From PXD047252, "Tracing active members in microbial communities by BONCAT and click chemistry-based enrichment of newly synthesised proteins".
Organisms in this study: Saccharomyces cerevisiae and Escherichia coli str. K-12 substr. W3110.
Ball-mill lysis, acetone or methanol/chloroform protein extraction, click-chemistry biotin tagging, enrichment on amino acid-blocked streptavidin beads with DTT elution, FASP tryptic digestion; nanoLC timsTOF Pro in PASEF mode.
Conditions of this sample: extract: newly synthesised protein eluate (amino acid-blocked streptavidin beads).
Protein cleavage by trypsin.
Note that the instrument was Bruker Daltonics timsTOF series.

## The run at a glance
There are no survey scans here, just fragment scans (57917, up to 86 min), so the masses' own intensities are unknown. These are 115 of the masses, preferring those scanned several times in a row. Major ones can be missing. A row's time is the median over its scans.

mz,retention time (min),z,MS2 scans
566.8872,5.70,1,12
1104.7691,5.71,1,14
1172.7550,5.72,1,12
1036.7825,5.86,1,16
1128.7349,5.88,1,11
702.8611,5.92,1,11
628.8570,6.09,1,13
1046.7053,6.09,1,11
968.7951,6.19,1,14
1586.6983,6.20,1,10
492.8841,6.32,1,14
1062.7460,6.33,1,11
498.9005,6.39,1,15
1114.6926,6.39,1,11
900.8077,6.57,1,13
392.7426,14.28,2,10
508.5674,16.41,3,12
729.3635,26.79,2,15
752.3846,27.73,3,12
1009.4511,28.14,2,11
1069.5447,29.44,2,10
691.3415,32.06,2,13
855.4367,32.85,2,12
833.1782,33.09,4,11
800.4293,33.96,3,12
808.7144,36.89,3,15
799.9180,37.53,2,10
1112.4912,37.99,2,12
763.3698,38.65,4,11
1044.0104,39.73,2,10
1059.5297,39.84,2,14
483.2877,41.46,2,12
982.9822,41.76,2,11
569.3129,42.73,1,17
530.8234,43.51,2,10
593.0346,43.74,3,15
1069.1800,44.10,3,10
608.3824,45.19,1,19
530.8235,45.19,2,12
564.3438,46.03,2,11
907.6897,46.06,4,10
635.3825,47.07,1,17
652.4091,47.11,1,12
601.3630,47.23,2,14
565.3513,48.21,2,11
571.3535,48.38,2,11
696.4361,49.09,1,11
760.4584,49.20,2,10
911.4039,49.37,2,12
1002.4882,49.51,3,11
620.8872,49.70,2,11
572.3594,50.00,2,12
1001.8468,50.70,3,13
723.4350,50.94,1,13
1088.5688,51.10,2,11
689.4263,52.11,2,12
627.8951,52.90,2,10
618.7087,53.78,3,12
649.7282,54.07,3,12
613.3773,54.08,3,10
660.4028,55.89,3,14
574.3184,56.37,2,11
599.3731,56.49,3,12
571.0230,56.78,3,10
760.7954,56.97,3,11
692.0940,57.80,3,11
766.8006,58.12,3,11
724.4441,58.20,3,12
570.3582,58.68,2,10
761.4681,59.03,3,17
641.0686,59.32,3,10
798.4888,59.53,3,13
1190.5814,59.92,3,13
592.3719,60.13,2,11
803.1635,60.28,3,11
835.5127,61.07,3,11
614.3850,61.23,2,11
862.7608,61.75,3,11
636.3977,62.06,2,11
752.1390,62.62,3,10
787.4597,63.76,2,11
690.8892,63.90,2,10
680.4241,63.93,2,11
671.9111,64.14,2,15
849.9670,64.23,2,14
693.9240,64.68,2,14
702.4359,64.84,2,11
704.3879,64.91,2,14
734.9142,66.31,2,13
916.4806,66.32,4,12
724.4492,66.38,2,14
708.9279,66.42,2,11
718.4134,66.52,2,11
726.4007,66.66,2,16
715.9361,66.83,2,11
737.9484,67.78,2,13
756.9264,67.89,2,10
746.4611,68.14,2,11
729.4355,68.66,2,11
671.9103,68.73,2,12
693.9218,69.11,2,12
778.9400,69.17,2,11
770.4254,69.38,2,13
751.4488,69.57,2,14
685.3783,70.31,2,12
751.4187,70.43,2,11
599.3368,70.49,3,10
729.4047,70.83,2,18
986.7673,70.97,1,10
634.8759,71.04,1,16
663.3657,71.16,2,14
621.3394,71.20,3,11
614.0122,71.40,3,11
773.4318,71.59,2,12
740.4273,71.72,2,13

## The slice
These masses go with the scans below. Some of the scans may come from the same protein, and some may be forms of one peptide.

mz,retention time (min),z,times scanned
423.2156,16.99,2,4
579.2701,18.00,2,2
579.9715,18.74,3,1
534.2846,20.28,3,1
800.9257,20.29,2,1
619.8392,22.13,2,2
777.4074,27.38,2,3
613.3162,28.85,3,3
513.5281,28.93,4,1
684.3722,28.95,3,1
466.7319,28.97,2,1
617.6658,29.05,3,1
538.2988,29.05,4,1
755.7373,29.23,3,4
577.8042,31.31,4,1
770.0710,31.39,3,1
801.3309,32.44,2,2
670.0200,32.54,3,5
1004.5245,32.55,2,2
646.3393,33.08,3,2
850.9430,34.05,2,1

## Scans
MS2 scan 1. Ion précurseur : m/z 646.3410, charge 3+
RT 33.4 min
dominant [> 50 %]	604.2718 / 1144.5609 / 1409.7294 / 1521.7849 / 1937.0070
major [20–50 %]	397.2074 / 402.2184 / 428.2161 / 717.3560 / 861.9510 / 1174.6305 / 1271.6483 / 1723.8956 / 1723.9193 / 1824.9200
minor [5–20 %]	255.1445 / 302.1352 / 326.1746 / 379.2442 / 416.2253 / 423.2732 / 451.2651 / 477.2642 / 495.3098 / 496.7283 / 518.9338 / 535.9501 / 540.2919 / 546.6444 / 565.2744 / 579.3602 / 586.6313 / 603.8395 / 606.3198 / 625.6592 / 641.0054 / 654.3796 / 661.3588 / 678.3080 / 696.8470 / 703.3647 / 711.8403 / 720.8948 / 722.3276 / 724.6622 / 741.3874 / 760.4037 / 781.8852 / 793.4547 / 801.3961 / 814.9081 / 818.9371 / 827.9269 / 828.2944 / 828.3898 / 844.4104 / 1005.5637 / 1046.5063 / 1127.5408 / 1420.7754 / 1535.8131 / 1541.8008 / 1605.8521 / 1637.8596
Suggested sequence: DVSLLHKPTTQISDFHV (confidence 0.99)
Fragment matches:
255.1445	y2
402.2184	y3
604.2718	y5
717.3560	y6
1144.5609	y10
1409.7294	y12
302.1352	b3
793.4547	b7
1420.7754	b13
1535.8131	b14
828.3898	y7-NH3
1127.5408	y10-NH3
696.8470	y12-NH3++
397.2074	b4-H2O
1937.0070	precursor
379.2442	LHK internal
428.2161	PTTQ internal
451.2651	SLLH internal

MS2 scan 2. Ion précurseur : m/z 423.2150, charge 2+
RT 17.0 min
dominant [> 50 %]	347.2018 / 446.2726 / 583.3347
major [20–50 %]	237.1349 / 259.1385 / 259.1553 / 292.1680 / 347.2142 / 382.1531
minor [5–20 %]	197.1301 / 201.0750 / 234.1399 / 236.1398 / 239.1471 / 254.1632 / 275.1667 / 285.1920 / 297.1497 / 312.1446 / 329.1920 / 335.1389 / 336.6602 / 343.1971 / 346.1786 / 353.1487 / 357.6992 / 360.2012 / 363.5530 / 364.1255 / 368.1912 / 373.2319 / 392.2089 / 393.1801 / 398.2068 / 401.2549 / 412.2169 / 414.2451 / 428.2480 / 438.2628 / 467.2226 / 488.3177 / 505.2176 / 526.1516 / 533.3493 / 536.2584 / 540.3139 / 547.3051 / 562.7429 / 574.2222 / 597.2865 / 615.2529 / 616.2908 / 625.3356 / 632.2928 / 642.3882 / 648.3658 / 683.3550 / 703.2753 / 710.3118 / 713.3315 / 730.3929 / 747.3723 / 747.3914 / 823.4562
Suggested sequence: DFHVATR (confidence 0.95)
Fragment matches:
347.2018	y3
446.2726	y4
583.3347	y5
292.1680	y5++
730.3929	y6
259.1385	y2-NH3
329.1920	y3-H2O
382.1531	b3-H2O

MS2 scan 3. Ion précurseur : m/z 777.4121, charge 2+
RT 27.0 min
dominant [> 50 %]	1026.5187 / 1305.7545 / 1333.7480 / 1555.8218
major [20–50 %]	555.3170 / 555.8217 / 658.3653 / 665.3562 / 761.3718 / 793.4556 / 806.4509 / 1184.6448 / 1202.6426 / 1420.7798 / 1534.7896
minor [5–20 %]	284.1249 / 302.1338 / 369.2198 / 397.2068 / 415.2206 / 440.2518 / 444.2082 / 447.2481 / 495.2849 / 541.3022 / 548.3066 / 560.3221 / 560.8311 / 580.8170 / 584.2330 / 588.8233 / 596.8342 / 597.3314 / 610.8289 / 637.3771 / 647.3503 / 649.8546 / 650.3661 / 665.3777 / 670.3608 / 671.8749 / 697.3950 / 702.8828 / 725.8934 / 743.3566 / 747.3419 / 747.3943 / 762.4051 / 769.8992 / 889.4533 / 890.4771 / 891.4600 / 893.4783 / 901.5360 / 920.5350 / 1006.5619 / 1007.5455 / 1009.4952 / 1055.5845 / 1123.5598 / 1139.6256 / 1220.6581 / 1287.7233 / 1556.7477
Relative to scan 1, this peptide measures about 383.19 Da lighter. The peaks in common include that scan's b3, b7 and b13. Moved by the same mass: scan 1's y10 to 761.3718 (y7 here), y12 to 1026.5187 (y9 here).
Suggested sequence: DVSLLHKPTTQISD (confidence 0.99)
Fragment matches:
761.3718	y7
889.4533	y8
1026.5187	y9
670.3608	y12++
302.1338	b3
415.2206	b4
665.3562	b6
793.4556	b7
1220.6581	b11
610.8289	b11++
1333.7480	b12
1420.7798	b13
444.2082	y4-H2O
743.3566	y7-H2O
1009.4952	y9-NH3
284.1249	b3-H2O
397.2068	b4-H2O
647.3503	b6-H2O
1202.6426	b11-H2O
658.3653	b12-H2O++
1305.7545	a12

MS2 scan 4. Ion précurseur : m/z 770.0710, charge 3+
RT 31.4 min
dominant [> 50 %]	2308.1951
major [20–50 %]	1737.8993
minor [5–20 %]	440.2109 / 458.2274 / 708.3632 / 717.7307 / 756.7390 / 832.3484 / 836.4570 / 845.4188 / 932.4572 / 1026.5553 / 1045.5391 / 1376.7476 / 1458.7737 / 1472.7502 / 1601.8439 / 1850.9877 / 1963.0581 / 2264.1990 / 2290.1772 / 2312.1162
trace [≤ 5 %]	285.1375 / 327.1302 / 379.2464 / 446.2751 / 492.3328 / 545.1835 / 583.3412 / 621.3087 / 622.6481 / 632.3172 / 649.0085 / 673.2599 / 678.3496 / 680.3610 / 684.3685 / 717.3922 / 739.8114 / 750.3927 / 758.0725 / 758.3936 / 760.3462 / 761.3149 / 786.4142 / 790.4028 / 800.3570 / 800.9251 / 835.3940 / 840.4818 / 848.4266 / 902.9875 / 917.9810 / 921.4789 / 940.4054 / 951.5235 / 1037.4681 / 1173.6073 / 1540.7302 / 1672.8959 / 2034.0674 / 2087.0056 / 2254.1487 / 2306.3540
Suggested sequence: [+43.0058]-DVSLLHKPTTQISDFHVATR (confidence 0.75) / none of these (confidence 0.25)
Fragment matches:
446.2751	y4
583.3412	y5
845.4188	y7
932.4572	y8
1045.5391	y9
1173.6073	y10
1472.7502	y13
800.9251	y14++
1737.8993	y15
1850.9877	y16
684.3685	y18+++
717.3922	y19+++
458.2274	b4
708.3632	b6
836.4570	b7
1376.7476	b12
2034.0674	y18-NH3
327.1302	b3-H2O
440.2109	b4-H2O
680.3610	b12-NH3++
2308.1951	precursor
379.2464	LHK internal
717.7307	y19+++ isotope

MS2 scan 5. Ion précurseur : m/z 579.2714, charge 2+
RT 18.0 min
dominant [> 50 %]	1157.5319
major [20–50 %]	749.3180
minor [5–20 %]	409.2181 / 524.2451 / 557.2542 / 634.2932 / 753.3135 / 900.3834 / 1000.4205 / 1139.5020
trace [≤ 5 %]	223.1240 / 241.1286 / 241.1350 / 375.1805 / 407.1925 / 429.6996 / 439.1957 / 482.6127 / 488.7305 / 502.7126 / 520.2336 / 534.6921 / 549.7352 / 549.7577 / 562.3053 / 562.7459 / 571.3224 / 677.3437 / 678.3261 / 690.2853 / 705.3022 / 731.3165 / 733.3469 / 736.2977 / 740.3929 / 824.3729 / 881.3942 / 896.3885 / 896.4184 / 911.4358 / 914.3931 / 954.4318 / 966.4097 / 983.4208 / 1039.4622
Suggested sequence: TRFNDDFSR (confidence 0.99)
Fragment matches:
409.2181	y3
524.2451	y4
753.3135	y6
900.3834	y7
634.2932	b5
749.3180	b6
896.3885	b7
983.4208	b8
1039.4622	y8-NH3
520.2336	y8-NH3++
241.1286	b2-NH3
731.3165	b6-H2O
1157.5319	precursor

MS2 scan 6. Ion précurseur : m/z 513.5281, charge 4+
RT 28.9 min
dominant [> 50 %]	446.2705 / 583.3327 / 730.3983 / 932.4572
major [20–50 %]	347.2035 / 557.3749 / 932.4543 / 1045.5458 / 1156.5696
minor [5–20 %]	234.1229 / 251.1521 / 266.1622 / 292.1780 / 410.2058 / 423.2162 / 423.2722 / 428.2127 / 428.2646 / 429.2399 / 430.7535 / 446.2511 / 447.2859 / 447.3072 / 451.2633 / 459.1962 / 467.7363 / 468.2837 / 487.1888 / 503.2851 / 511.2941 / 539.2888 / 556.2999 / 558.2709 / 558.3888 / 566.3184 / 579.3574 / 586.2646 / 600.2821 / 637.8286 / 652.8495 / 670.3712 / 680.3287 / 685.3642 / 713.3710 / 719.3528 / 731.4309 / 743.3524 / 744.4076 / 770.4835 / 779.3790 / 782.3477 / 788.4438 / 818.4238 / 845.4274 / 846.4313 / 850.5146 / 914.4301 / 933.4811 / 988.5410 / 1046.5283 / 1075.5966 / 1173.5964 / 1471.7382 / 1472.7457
Relative to scan 2, this peptide measures about 1205.67 Da heavier. The peaks in common include that scan's y3, y4, y5 and y6.
Suggested sequence: SLLHKPTTQISDFHVATR (confidence 0.99)
Fragment matches:
347.2035	y3
446.2705	y4
583.3327	y5
730.3983	y6
845.4274	y7
423.2162	y7++
932.4572	y8
1045.5458	y9
1173.5964	y10
637.8286	y11++
1472.7457	y13
451.2633	b4
579.3574	b5
428.2646	y4-H2O
429.2399	y4-NH3
713.3710	y6-NH3
1156.5696	y10-NH3
430.7535	b8-H2O++
988.5410	b9-H2O
652.8495	b12-NH3++
423.2722	a4
251.1521	LH internal
266.1622	HK internal
428.2127	PTTQ internal
846.4313	y7 isotope

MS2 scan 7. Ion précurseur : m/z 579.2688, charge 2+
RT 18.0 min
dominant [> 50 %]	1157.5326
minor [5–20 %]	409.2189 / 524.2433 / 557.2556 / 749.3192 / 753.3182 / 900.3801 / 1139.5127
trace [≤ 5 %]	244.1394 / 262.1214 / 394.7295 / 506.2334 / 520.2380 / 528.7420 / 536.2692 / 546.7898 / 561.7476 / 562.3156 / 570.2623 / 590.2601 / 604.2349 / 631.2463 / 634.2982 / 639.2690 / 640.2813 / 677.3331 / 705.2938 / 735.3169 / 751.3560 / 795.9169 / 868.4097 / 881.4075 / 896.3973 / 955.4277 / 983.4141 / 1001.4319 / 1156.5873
The same precursor as scan 5 and at about the same time. The peaks in common include scan 5's b5, b6, b7, b8, y3, y4, y6 and y7.
Suggested sequence: TRFNDDFSR (confidence 0.99)
Fragment matches:
409.2189	y3
524.2433	y4
639.2690	y5
753.3182	y6
900.3801	y7
528.7420	y8++
634.2982	b5
749.3192	b6
896.3973	b7
983.4141	b8
244.1394	y2-H2O
506.2334	y4-H2O
735.3169	y6-H2O
520.2380	y8-NH3++
955.4277	a8
570.2623	precursor-H2O++
1157.5326	precursor

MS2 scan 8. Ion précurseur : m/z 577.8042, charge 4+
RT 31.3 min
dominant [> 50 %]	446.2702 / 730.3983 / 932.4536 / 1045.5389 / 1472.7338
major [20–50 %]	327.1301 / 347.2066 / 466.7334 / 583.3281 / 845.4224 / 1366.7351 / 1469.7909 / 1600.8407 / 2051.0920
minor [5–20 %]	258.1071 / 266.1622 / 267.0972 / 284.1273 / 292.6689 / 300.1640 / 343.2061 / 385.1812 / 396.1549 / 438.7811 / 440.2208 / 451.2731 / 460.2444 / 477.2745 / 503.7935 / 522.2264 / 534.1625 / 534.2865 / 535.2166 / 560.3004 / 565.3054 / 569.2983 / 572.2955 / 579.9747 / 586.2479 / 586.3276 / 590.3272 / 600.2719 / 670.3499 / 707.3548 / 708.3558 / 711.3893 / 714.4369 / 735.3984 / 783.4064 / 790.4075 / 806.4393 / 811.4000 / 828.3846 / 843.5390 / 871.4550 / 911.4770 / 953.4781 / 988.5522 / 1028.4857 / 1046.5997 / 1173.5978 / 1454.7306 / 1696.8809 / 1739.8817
Against scan 6, the neutral mass is about 257.10 Da heavier. The peaks in common include scan 6's y4, y5, y6, y7, y8, y9, y10 and y13.
Suggested sequence: [+43.0058]-DVSLLHKPTTQISDFHVATR (confidence 0.80) / none of these (confidence 0.20)
Fragment matches:
347.2066	y3
446.2702	y4
583.3281	y5
730.3983	y6
845.4224	y7
932.4536	y8
466.7334	y8++
1045.5389	y9
1173.5978	y10
1472.7338	y13
1600.8407	y14
534.2865	y14+++
579.9747	y15+++
2051.0920	y18
258.1071	b2
1454.7306	y13-H2O
327.1301	b3-H2O
266.1622	HK internal

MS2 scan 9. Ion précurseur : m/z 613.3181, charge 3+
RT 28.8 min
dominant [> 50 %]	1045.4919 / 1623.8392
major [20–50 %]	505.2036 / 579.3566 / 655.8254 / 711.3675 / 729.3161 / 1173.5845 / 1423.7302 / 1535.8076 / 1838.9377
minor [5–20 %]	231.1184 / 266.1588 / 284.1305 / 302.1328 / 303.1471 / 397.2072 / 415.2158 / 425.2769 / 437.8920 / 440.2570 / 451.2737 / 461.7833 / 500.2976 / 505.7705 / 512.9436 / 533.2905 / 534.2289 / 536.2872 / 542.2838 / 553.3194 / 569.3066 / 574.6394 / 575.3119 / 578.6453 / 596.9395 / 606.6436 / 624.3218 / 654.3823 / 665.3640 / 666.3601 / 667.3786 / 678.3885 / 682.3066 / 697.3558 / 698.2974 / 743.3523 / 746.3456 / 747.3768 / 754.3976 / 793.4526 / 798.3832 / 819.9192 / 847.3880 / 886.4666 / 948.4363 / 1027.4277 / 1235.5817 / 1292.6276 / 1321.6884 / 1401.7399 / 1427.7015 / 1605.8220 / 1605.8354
Relative to scan 1, this peptide measures about 99.07 Da lighter. The peaks in common include that scan's b3, b7 and b14. Moved by the same mass: scan 1's y3 to 303.1471 (y2 here), y5 to 505.2036 (y4 here), y10 to 1045.4919 (y9 here).
Suggested sequence: DVSLLHKPTTQISDFH (confidence 0.99)
Fragment matches:
303.1471	y2
505.2036	y4
746.3456	y6
847.3880	y7
948.4363	y8
1045.4919	y9
1173.5845	y10
655.8254	y11++
1423.7302	y12
512.9436	y13+++
1623.8392	y14
302.1328	b3
415.2158	b4
665.3640	b6
793.4526	b7
667.3786	b12++
1535.8076	b14
729.3161	y6-NH3
1292.6276	y11-H2O
1605.8354	y14-H2O
397.2072	b4-H2O
266.1588	HK internal

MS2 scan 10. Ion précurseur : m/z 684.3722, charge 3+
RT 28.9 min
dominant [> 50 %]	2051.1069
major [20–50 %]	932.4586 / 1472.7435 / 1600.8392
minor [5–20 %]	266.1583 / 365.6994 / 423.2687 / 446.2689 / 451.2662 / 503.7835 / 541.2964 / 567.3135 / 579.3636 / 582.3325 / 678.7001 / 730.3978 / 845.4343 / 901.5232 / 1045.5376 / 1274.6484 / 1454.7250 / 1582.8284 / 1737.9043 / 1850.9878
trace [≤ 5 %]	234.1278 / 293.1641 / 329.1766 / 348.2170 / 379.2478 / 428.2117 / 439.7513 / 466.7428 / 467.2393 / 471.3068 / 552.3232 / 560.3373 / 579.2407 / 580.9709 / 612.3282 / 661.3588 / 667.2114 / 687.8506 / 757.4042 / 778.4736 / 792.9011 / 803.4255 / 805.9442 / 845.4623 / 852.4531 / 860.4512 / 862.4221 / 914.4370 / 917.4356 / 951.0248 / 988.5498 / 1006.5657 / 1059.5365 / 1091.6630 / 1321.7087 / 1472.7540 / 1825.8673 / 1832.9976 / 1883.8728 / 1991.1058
Same neutral mass as scan 6, at another charge and at about the same time. Recurring here: that scan's b4, b5, y4, y6, y7, y8, y9 and y13.
Suggested sequence: SLLHKPTTQISDFHVATR (confidence 0.99)
Fragment matches:
446.2689	y4
730.3978	y6
365.6994	y6++
845.4343	y7
932.4586	y8
1045.5376	y9
1274.6484	y11
1472.7540	y13
1600.8392	y14
1737.9043	y15
1850.9878	y16
451.2662	b4
579.3636	b5
439.7513	b8++
1006.5657	b9
503.7835	b9++
560.3373	b10++
1321.7087	b12
661.3588	b12++
803.4255	b14++
914.4370	y8-H2O
1454.7250	y13-H2O
1582.8284	y14-H2O
860.4512	y15-H2O++
1832.9976	y16-H2O
988.5498	b9-H2O
423.2687	a4
678.7001	precursor-NH3+++
2051.1069	precursor
379.2478	LHK internal
428.2117	PTTQ internal
541.2964	PTTQI internal

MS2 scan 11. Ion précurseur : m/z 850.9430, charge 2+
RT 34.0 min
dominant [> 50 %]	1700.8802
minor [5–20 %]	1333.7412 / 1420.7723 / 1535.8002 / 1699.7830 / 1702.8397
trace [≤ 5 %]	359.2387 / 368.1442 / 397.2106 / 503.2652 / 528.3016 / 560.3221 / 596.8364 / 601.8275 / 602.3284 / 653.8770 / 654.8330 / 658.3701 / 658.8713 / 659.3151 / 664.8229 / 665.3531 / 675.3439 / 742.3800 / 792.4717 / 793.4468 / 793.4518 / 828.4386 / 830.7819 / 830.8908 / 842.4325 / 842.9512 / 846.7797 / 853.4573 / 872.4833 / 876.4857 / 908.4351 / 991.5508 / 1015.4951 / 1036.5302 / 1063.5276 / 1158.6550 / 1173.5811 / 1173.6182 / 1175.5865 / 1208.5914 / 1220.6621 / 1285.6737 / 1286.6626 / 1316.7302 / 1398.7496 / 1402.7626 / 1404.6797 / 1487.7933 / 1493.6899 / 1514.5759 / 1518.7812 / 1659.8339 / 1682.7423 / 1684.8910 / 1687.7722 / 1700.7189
Relative to scan 9, this peptide measures about 137.06 Da lighter. Shared peaks include scan 9's b6, b7 and b14. Moved by the same mass: scan 9's y4 to 368.1442 (y3 here), y9 to 908.4351 (y8 here), y10 to 1036.5302 (y9 here), y12 to 1286.6626 (y11 here).
Suggested sequence: DVSLLHKPTTQISDF (confidence 0.99)
Fragment matches:
368.1442	y3
908.4351	y8
1036.5302	y9
1173.5811	y10
1286.6626	y11
528.3016	b5
665.3531	b6
793.4518	b7
991.5508	b9
1220.6621	b11
1333.7412	b12
1420.7723	b13
1535.8002	b14
397.2106	b4-H2O
872.4833	b8-H2O
601.8275	b11-H2O++
602.3284	b11-NH3++
1316.7302	b12-NH3
658.3701	b12-H2O++
658.8713	b12-NH3++
1402.7626	b13-H2O
1518.7812	b14-NH3
842.4325	precursor-NH3++
1700.8802	precursor

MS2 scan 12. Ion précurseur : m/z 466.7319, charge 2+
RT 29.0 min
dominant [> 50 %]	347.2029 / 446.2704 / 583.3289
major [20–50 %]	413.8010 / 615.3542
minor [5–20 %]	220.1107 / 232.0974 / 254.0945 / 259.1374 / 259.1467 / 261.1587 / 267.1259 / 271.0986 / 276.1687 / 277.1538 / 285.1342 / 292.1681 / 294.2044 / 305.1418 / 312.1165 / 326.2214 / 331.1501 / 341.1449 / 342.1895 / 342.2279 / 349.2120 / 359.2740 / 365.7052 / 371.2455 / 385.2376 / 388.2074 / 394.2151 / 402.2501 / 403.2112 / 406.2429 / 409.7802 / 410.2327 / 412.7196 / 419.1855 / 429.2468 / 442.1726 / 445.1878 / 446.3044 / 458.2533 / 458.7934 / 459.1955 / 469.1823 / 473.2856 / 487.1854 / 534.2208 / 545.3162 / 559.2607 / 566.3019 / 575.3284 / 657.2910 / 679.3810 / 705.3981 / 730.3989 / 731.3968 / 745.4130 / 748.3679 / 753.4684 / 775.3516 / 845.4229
Relative to scan 2, this peptide measures about 87.03 Da heavier. Shared peaks include that scan's y3, y4, y5, y5++ and y6.
Suggested sequence: SDFHVATR (confidence 0.99)
Fragment matches:
276.1687	y2
347.2029	y3
446.2704	y4
583.3289	y5
292.1681	y5++
730.3989	y6
365.7052	y6++
845.4229	y7
487.1854	b4
657.2910	b6
259.1374	y2-NH3
429.2468	y4-NH3
566.3019	y5-NH3
469.1823	b4-H2O
459.1955	a4
285.1342	FH internal

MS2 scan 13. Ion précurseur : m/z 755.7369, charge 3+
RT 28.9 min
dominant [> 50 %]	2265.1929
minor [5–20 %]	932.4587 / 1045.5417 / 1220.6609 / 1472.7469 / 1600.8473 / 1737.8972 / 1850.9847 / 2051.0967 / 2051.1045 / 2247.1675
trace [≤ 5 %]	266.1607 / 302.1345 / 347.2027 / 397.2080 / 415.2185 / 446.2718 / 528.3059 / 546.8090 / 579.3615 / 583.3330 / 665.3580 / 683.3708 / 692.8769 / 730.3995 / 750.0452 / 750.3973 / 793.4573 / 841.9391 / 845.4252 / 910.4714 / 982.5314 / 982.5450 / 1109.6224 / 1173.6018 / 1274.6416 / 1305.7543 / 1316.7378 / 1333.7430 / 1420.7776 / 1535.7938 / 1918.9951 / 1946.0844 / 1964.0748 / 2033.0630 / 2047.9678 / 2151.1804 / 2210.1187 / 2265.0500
Compared with scan 10, this peptide measures about 214.09 Da heavier. Shared peaks include that scan's y7, y8, y9, y11, y13, y14, y15 and y16. Moved by the same mass, divided by the ion's charge: that scan's b4 to 665.3580 (b6 here), b5 to 793.4573 (b7 here), b8++ to 546.8090 (b10++ here), b9 to 1220.6609 (b11 here), b12 to 1535.7938 (b14 here).
Suggested sequence: DVSLLHKPTTQISDFHVATR (confidence 0.99)
Fragment matches:
347.2027	y3
446.2718	y4
583.3330	y5
730.3995	y6
845.4252	y7
932.4587	y8
1045.5417	y9
1173.6018	y10
1274.6416	y11
1472.7469	y13
1600.8473	y14
1737.8972	y15
1850.9847	y16
1964.0748	y17
982.5450	y17++
2051.1045	y18
302.1345	b3
415.2185	b4
528.3059	b5
665.3580	b6
793.4573	b7
546.8090	b10++
1220.6609	b11
1333.7430	b12
1420.7776	b13
1535.7938	b14
841.9391	b15++
910.4714	b16++
1918.9951	b17
397.2080	b4-H2O
1305.7543	a12
2265.1929	precursor
266.1607	HK internal

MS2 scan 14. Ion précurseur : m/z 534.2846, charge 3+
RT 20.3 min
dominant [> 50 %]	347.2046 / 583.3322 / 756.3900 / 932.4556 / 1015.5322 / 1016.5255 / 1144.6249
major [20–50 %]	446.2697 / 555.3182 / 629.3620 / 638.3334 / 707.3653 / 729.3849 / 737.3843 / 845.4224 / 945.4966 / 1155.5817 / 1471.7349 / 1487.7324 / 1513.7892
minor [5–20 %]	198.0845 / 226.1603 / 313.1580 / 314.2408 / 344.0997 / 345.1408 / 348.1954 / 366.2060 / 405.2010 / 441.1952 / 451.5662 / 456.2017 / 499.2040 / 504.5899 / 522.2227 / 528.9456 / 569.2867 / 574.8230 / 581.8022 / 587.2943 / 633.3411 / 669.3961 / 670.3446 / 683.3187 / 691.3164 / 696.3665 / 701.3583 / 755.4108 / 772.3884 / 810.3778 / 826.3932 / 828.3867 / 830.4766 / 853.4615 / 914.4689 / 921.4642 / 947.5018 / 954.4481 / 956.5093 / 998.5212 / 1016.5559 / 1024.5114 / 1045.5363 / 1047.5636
Relative to scan 6, the neutral mass is about 450.25 Da lighter. Recurring here: scan 6's y3, y4, y5, y7, y8 and y9.
Suggested sequence: KPTTQISDFHVATR (confidence 0.99)
Fragment matches:
347.2046	y3
446.2697	y4
583.3322	y5
845.4224	y7
932.4556	y8
1045.5363	y9
587.2943	y10++
669.3961	b6
1155.5817	b10
828.3867	y7-NH3
569.2867	b10-H2O++

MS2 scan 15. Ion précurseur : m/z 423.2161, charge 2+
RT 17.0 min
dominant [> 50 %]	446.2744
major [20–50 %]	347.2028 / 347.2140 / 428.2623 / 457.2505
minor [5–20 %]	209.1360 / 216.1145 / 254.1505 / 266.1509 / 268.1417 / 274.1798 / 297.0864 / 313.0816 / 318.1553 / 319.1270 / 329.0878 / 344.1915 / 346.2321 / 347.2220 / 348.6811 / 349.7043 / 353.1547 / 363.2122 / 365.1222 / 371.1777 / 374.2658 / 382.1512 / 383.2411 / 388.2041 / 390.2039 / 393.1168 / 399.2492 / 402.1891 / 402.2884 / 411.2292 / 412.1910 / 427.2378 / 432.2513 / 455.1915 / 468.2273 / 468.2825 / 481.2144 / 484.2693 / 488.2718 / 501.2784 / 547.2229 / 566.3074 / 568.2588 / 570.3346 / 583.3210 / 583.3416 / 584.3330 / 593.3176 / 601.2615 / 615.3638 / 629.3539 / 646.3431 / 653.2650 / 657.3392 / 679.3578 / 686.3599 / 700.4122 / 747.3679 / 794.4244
The same precursor as scan 2 and at about the same time. Recurring here: scan 2's y3, y4 and y5.
Suggested sequence: DFHVATR (confidence 0.90)
Fragment matches:
347.2028	y3
446.2744	y4
583.3210	y5
428.2623	y4-H2O
566.3074	y5-NH3
382.1512	b3-H2O
481.2144	b4-H2O

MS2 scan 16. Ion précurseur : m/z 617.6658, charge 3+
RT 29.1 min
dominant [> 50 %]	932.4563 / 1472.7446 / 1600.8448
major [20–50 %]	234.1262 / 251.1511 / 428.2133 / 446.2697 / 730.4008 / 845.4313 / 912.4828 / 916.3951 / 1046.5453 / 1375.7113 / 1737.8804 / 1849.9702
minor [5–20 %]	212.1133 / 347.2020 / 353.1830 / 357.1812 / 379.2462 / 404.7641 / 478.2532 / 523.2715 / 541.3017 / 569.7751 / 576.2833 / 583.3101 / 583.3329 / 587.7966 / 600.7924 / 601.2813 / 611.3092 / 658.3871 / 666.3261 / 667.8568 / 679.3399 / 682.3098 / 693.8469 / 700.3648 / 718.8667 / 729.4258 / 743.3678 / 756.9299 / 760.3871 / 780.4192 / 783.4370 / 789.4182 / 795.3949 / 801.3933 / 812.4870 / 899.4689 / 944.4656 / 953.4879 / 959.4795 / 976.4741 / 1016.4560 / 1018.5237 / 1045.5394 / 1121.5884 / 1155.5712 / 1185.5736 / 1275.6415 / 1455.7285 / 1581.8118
Compared with scan 6, this peptide measures about 200.11 Da lighter. Shared peaks include scan 6's y3, y4, y5, y6, y7, y8, y9 and y13. Shifted by that mass: scan 6's b4 to 251.1511 (b2 here), b5 to 379.2462 (b3 here).
Suggested sequence: LHKPTTQISDFHVATR (confidence 0.99)
Fragment matches:
347.2020	y3
446.2697	y4
583.3329	y5
730.4008	y6
845.4313	y7
932.4563	y8
1045.5394	y9
523.2715	y9++
1375.7113	y12
1472.7446	y13
1600.8448	y14
1737.8804	y15
251.1511	b2
379.2462	b3
1121.5884	b10
1155.5712	y10-H2O
679.3399	y12-H2O++
1455.7285	y13-NH3
789.4182	b7-NH3
428.2133	PTTQ internal

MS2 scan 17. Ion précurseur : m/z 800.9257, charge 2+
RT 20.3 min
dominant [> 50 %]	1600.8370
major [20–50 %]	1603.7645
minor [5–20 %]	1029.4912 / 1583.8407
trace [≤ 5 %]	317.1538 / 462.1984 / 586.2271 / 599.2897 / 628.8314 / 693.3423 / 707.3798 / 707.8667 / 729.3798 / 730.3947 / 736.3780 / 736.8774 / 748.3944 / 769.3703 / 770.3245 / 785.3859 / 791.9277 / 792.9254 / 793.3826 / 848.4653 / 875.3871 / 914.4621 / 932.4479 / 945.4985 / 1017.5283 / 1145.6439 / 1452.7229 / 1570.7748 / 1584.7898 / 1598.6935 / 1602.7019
Suggested sequence: KPTTQISDFHVATR (confidence 0.60) / none of these (confidence 0.40)
Fragment matches:
730.3947	y6
932.4479	y8
736.8774	y13++
914.4621	y8-H2O
628.8314	y11-H2O++
791.9277	precursor-H2O++
1600.8370	precursor

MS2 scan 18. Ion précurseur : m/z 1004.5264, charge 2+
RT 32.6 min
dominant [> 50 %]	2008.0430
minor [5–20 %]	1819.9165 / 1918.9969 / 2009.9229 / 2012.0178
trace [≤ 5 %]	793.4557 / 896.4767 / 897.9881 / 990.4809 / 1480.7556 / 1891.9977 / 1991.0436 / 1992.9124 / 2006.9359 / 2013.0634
Against scan 13, this peptide measures about 257.15 Da lighter. Shared peaks include that scan's b7 and b17. Shifted by that mass: scan 13's y15 to 1480.7556 (y13 here).
Suggested sequence: DVSLLHKPTTQISDFHVA (confidence 0.60) / none of these (confidence 0.40)
Fragment matches:
1480.7556	y13
793.4557	b7
1819.9165	b16
1918.9969	b17
2008.0430	precursor

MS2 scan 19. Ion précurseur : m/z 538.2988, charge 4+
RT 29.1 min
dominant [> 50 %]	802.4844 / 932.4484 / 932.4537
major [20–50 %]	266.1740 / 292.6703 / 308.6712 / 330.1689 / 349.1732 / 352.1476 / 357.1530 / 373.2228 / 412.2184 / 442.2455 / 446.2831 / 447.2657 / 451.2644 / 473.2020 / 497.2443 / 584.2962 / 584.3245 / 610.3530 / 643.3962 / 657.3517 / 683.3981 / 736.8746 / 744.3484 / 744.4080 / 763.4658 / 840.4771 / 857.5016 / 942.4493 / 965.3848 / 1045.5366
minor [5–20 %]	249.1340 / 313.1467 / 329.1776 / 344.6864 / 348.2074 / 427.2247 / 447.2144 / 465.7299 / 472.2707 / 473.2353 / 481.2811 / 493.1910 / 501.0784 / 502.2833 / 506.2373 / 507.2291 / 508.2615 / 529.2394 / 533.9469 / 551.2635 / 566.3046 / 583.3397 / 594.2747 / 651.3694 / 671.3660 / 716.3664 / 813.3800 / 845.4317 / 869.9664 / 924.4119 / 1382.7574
Suggested sequence: VSLLHKPTTQISDFHVATR (confidence 0.85) / none of these (confidence 0.15)
Fragment matches:
932.4537	y8
1045.5366	y9
736.8746	y13++
566.3046	y5-NH3

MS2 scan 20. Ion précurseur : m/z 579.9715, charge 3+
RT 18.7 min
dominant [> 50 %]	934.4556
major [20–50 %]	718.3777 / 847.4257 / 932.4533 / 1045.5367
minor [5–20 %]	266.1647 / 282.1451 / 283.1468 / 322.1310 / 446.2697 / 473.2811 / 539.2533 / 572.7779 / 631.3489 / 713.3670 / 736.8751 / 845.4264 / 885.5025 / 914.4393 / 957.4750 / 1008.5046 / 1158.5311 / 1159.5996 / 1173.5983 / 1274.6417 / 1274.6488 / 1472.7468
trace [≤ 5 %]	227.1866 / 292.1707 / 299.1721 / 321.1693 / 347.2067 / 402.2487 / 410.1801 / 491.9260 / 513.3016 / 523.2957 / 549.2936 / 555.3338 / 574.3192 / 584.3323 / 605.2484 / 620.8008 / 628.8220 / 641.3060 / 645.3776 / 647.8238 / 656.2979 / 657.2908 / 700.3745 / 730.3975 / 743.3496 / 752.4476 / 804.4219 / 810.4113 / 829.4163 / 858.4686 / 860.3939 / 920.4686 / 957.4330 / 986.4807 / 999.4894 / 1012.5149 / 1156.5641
Relative to scan 16, the neutral mass is about 113.08 Da lighter. Recurring here: scan 16's y3, y4, y6, y7, y8, y9 and y13. Shifted by that mass: scan 16's b3 to 266.1647 (b2 here), b10 to 1008.5046 (b9 here).
Suggested sequence: HKPTTQISDFHVATR (confidence 0.99)
Fragment matches:
347.2067	y3
446.2697	y4
292.1707	y5++
730.3975	y6
845.4264	y7
932.4533	y8
1045.5367	y9
1173.5983	y10
1274.6488	y11
1472.7468	y13
736.8751	y13++
266.1647	b2
1008.5046	b9
713.3670	y6-NH3
914.4393	y8-H2O
1156.5641	y10-NH3
628.8220	y11-H2O++
1274.6417	b11-H2O

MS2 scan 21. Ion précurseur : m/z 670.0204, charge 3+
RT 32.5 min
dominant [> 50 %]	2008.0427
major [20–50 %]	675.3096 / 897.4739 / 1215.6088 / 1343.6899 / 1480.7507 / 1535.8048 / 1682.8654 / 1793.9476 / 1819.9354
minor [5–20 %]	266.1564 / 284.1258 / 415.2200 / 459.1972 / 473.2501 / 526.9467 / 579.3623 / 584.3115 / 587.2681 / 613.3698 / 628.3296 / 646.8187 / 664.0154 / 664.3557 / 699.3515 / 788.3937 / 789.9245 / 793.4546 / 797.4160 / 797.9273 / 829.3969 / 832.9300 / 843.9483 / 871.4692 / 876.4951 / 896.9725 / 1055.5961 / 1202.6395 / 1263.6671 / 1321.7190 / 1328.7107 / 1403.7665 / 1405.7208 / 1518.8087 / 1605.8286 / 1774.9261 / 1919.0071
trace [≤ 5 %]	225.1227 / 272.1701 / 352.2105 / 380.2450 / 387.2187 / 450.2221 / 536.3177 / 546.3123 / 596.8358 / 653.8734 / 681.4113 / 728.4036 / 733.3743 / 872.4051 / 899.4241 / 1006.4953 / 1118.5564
Against scan 1, this peptide measures about 71.04 Da heavier. The peaks in common include that scan's b7 and b14. Shifted by that mass: that scan's y3 to 473.2501 (y4 here), y5 to 675.3096 (y6 here), y6 to 788.3937 (y7 here), y10 to 1215.6088 (y11 here), y12 to 1480.7507 (y13 here).
Suggested sequence: DVSLLHKPTTQISDFHVA (confidence 0.99)
Fragment matches:
473.2501	y4
675.3096	y6
788.3937	y7
1118.5564	y10
1215.6088	y11
1343.6899	y12
1480.7507	y13
797.4160	y14++
1793.9476	y16
897.4739	y16++
415.2200	b4
793.4546	b7
1535.8048	b14
1682.8654	b15
1819.9354	b16
1919.0071	b17
899.4241	y8-NH3
450.2221	y8-NH3++
284.1258	b3-H2O
1202.6395	b11-H2O
1403.7665	b13-NH3
832.9300	b15-H2O++
664.0154	precursor-H2O+++
664.3557	precursor-NH3+++
2008.0427	precursor
628.3296	PTTQIS internal

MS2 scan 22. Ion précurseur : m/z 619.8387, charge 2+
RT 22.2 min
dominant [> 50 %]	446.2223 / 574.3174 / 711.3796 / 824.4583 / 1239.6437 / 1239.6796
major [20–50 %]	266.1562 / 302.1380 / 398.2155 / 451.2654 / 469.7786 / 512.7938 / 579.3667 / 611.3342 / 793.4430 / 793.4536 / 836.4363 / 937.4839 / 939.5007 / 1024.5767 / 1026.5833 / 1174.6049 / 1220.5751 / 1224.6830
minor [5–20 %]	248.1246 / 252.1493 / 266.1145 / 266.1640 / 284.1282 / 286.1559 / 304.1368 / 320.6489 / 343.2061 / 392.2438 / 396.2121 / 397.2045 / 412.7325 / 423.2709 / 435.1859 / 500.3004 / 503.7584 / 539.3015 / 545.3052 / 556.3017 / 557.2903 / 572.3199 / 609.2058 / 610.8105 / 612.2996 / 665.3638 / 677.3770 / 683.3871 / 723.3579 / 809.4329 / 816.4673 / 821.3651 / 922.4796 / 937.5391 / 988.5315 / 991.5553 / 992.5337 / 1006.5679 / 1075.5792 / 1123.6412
Against scan 3, this peptide measures about 315.15 Da lighter. Recurring here: that scan's b3, b6 and b7. Shifted by that mass, divided by the ion's charge: scan 3's y7 to 446.2223 (y4 here), y8 to 574.3174 (y5 here), y9 to 711.3796 (y6 here), y12++ to 512.7938 (y9++ here).
Suggested sequence: DVSLLHKPTTQ (confidence 0.99)
Fragment matches:
248.1246	y2
446.2223	y4
574.3174	y5
711.3796	y6
824.4583	y7
412.7325	y7++
937.5391	y8
1024.5767	y9
512.7938	y9++
1123.6412	y10
302.1380	b3
665.3638	b6
793.4536	b7
991.5553	b9
556.3017	y5-H2O
557.2903	y5-NH3
1006.5679	y9-H2O
284.1282	b3-H2O
397.2045	b4-H2O
1075.5792	b10-NH3
611.3342	precursor-NH3++
451.2654	SLLH internal

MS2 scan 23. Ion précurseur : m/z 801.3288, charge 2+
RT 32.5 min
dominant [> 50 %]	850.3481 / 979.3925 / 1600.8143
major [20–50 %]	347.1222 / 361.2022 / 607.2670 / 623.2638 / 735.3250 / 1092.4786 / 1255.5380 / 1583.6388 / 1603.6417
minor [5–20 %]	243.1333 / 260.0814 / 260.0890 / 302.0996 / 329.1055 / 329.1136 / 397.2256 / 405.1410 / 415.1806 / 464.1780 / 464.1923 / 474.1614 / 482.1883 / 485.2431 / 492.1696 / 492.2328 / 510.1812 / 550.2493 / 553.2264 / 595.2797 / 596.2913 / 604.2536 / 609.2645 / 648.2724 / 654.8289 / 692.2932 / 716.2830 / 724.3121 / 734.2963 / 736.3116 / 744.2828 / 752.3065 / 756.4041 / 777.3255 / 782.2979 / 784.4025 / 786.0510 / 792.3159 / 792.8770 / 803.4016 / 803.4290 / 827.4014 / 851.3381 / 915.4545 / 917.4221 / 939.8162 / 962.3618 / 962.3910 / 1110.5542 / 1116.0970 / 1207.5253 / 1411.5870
Suggested sequence: SDGSYLEDQDMWR (confidence 0.99)
Fragment matches:
361.2022	y2
492.2328	y3
607.2670	y4
735.3250	y5
850.3481	y6
979.3925	y7
1092.4786	y8
1255.5380	y9
260.0890	b3
347.1222	b4
510.1812	b5
623.2638	b6
752.3065	b7
962.3618	y7-NH3
329.1055	b4-H2O
492.1696	b5-H2O
734.2963	b7-H2O
482.1883	a5
724.3121	a7
792.3159	precursor-H2O++
243.1333	LE internal

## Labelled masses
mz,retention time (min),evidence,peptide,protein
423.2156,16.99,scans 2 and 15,DFHVATR,lacZ
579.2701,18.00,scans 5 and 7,TRFNDDFSR,lacZ
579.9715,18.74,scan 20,HKPTTQISDFHVATR,lacZ
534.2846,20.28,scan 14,KPTTQISDFHVATR,lacZ
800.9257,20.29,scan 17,KPTTQISDFHVATR (uncertain),"lacZ, if the peptide is right"
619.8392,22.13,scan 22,DVSLLHKPTTQ,lacZ
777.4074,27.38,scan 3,DVSLLHKPTTQISD,lacZ
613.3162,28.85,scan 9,DVSLLHKPTTQISDFH,lacZ
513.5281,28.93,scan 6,SLLHKPTTQISDFHVATR,lacZ
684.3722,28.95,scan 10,SLLHKPTTQISDFHVATR,lacZ
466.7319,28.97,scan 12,SDFHVATR,lacZ
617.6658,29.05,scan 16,LHKPTTQISDFHVATR,lacZ
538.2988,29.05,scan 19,VSLLHKPTTQISDFHVATR,lacZ
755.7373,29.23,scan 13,DVSLLHKPTTQISDFHVATR,lacZ
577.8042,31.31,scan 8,[+43.0058]-DVSLLHKPTTQISDFHVATR (uncertain),"lacZ, if the peptide is right"
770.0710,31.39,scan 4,[+43.0058]-DVSLLHKPTTQISDFHVATR (uncertain),"lacZ, if the peptide is right"
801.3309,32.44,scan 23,SDGSYLEDQDMWR,lacZ
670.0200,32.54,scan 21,DVSLLHKPTTQISDFHVA,lacZ
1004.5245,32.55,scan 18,DVSLLHKPTTQISDFHVA (uncertain),"lacZ, if the peptide is right"
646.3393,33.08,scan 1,DVSLLHKPTTQISDFHV,lacZ
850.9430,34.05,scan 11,DVSLLHKPTTQISDF,lacZ

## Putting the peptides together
- Scans 1, 2, 3, 5, 6, 7, 9, 10, 11, 12, 13, 14, 15, 16, 19, 20, 21, 22 and 23: 16 peptides of Beta-galactosidase (lacZ, P00722). These scans cover residues 193-205 and 212-238 of its 1024 residues. Scans 4, 8, 17 and 18 may belong here too.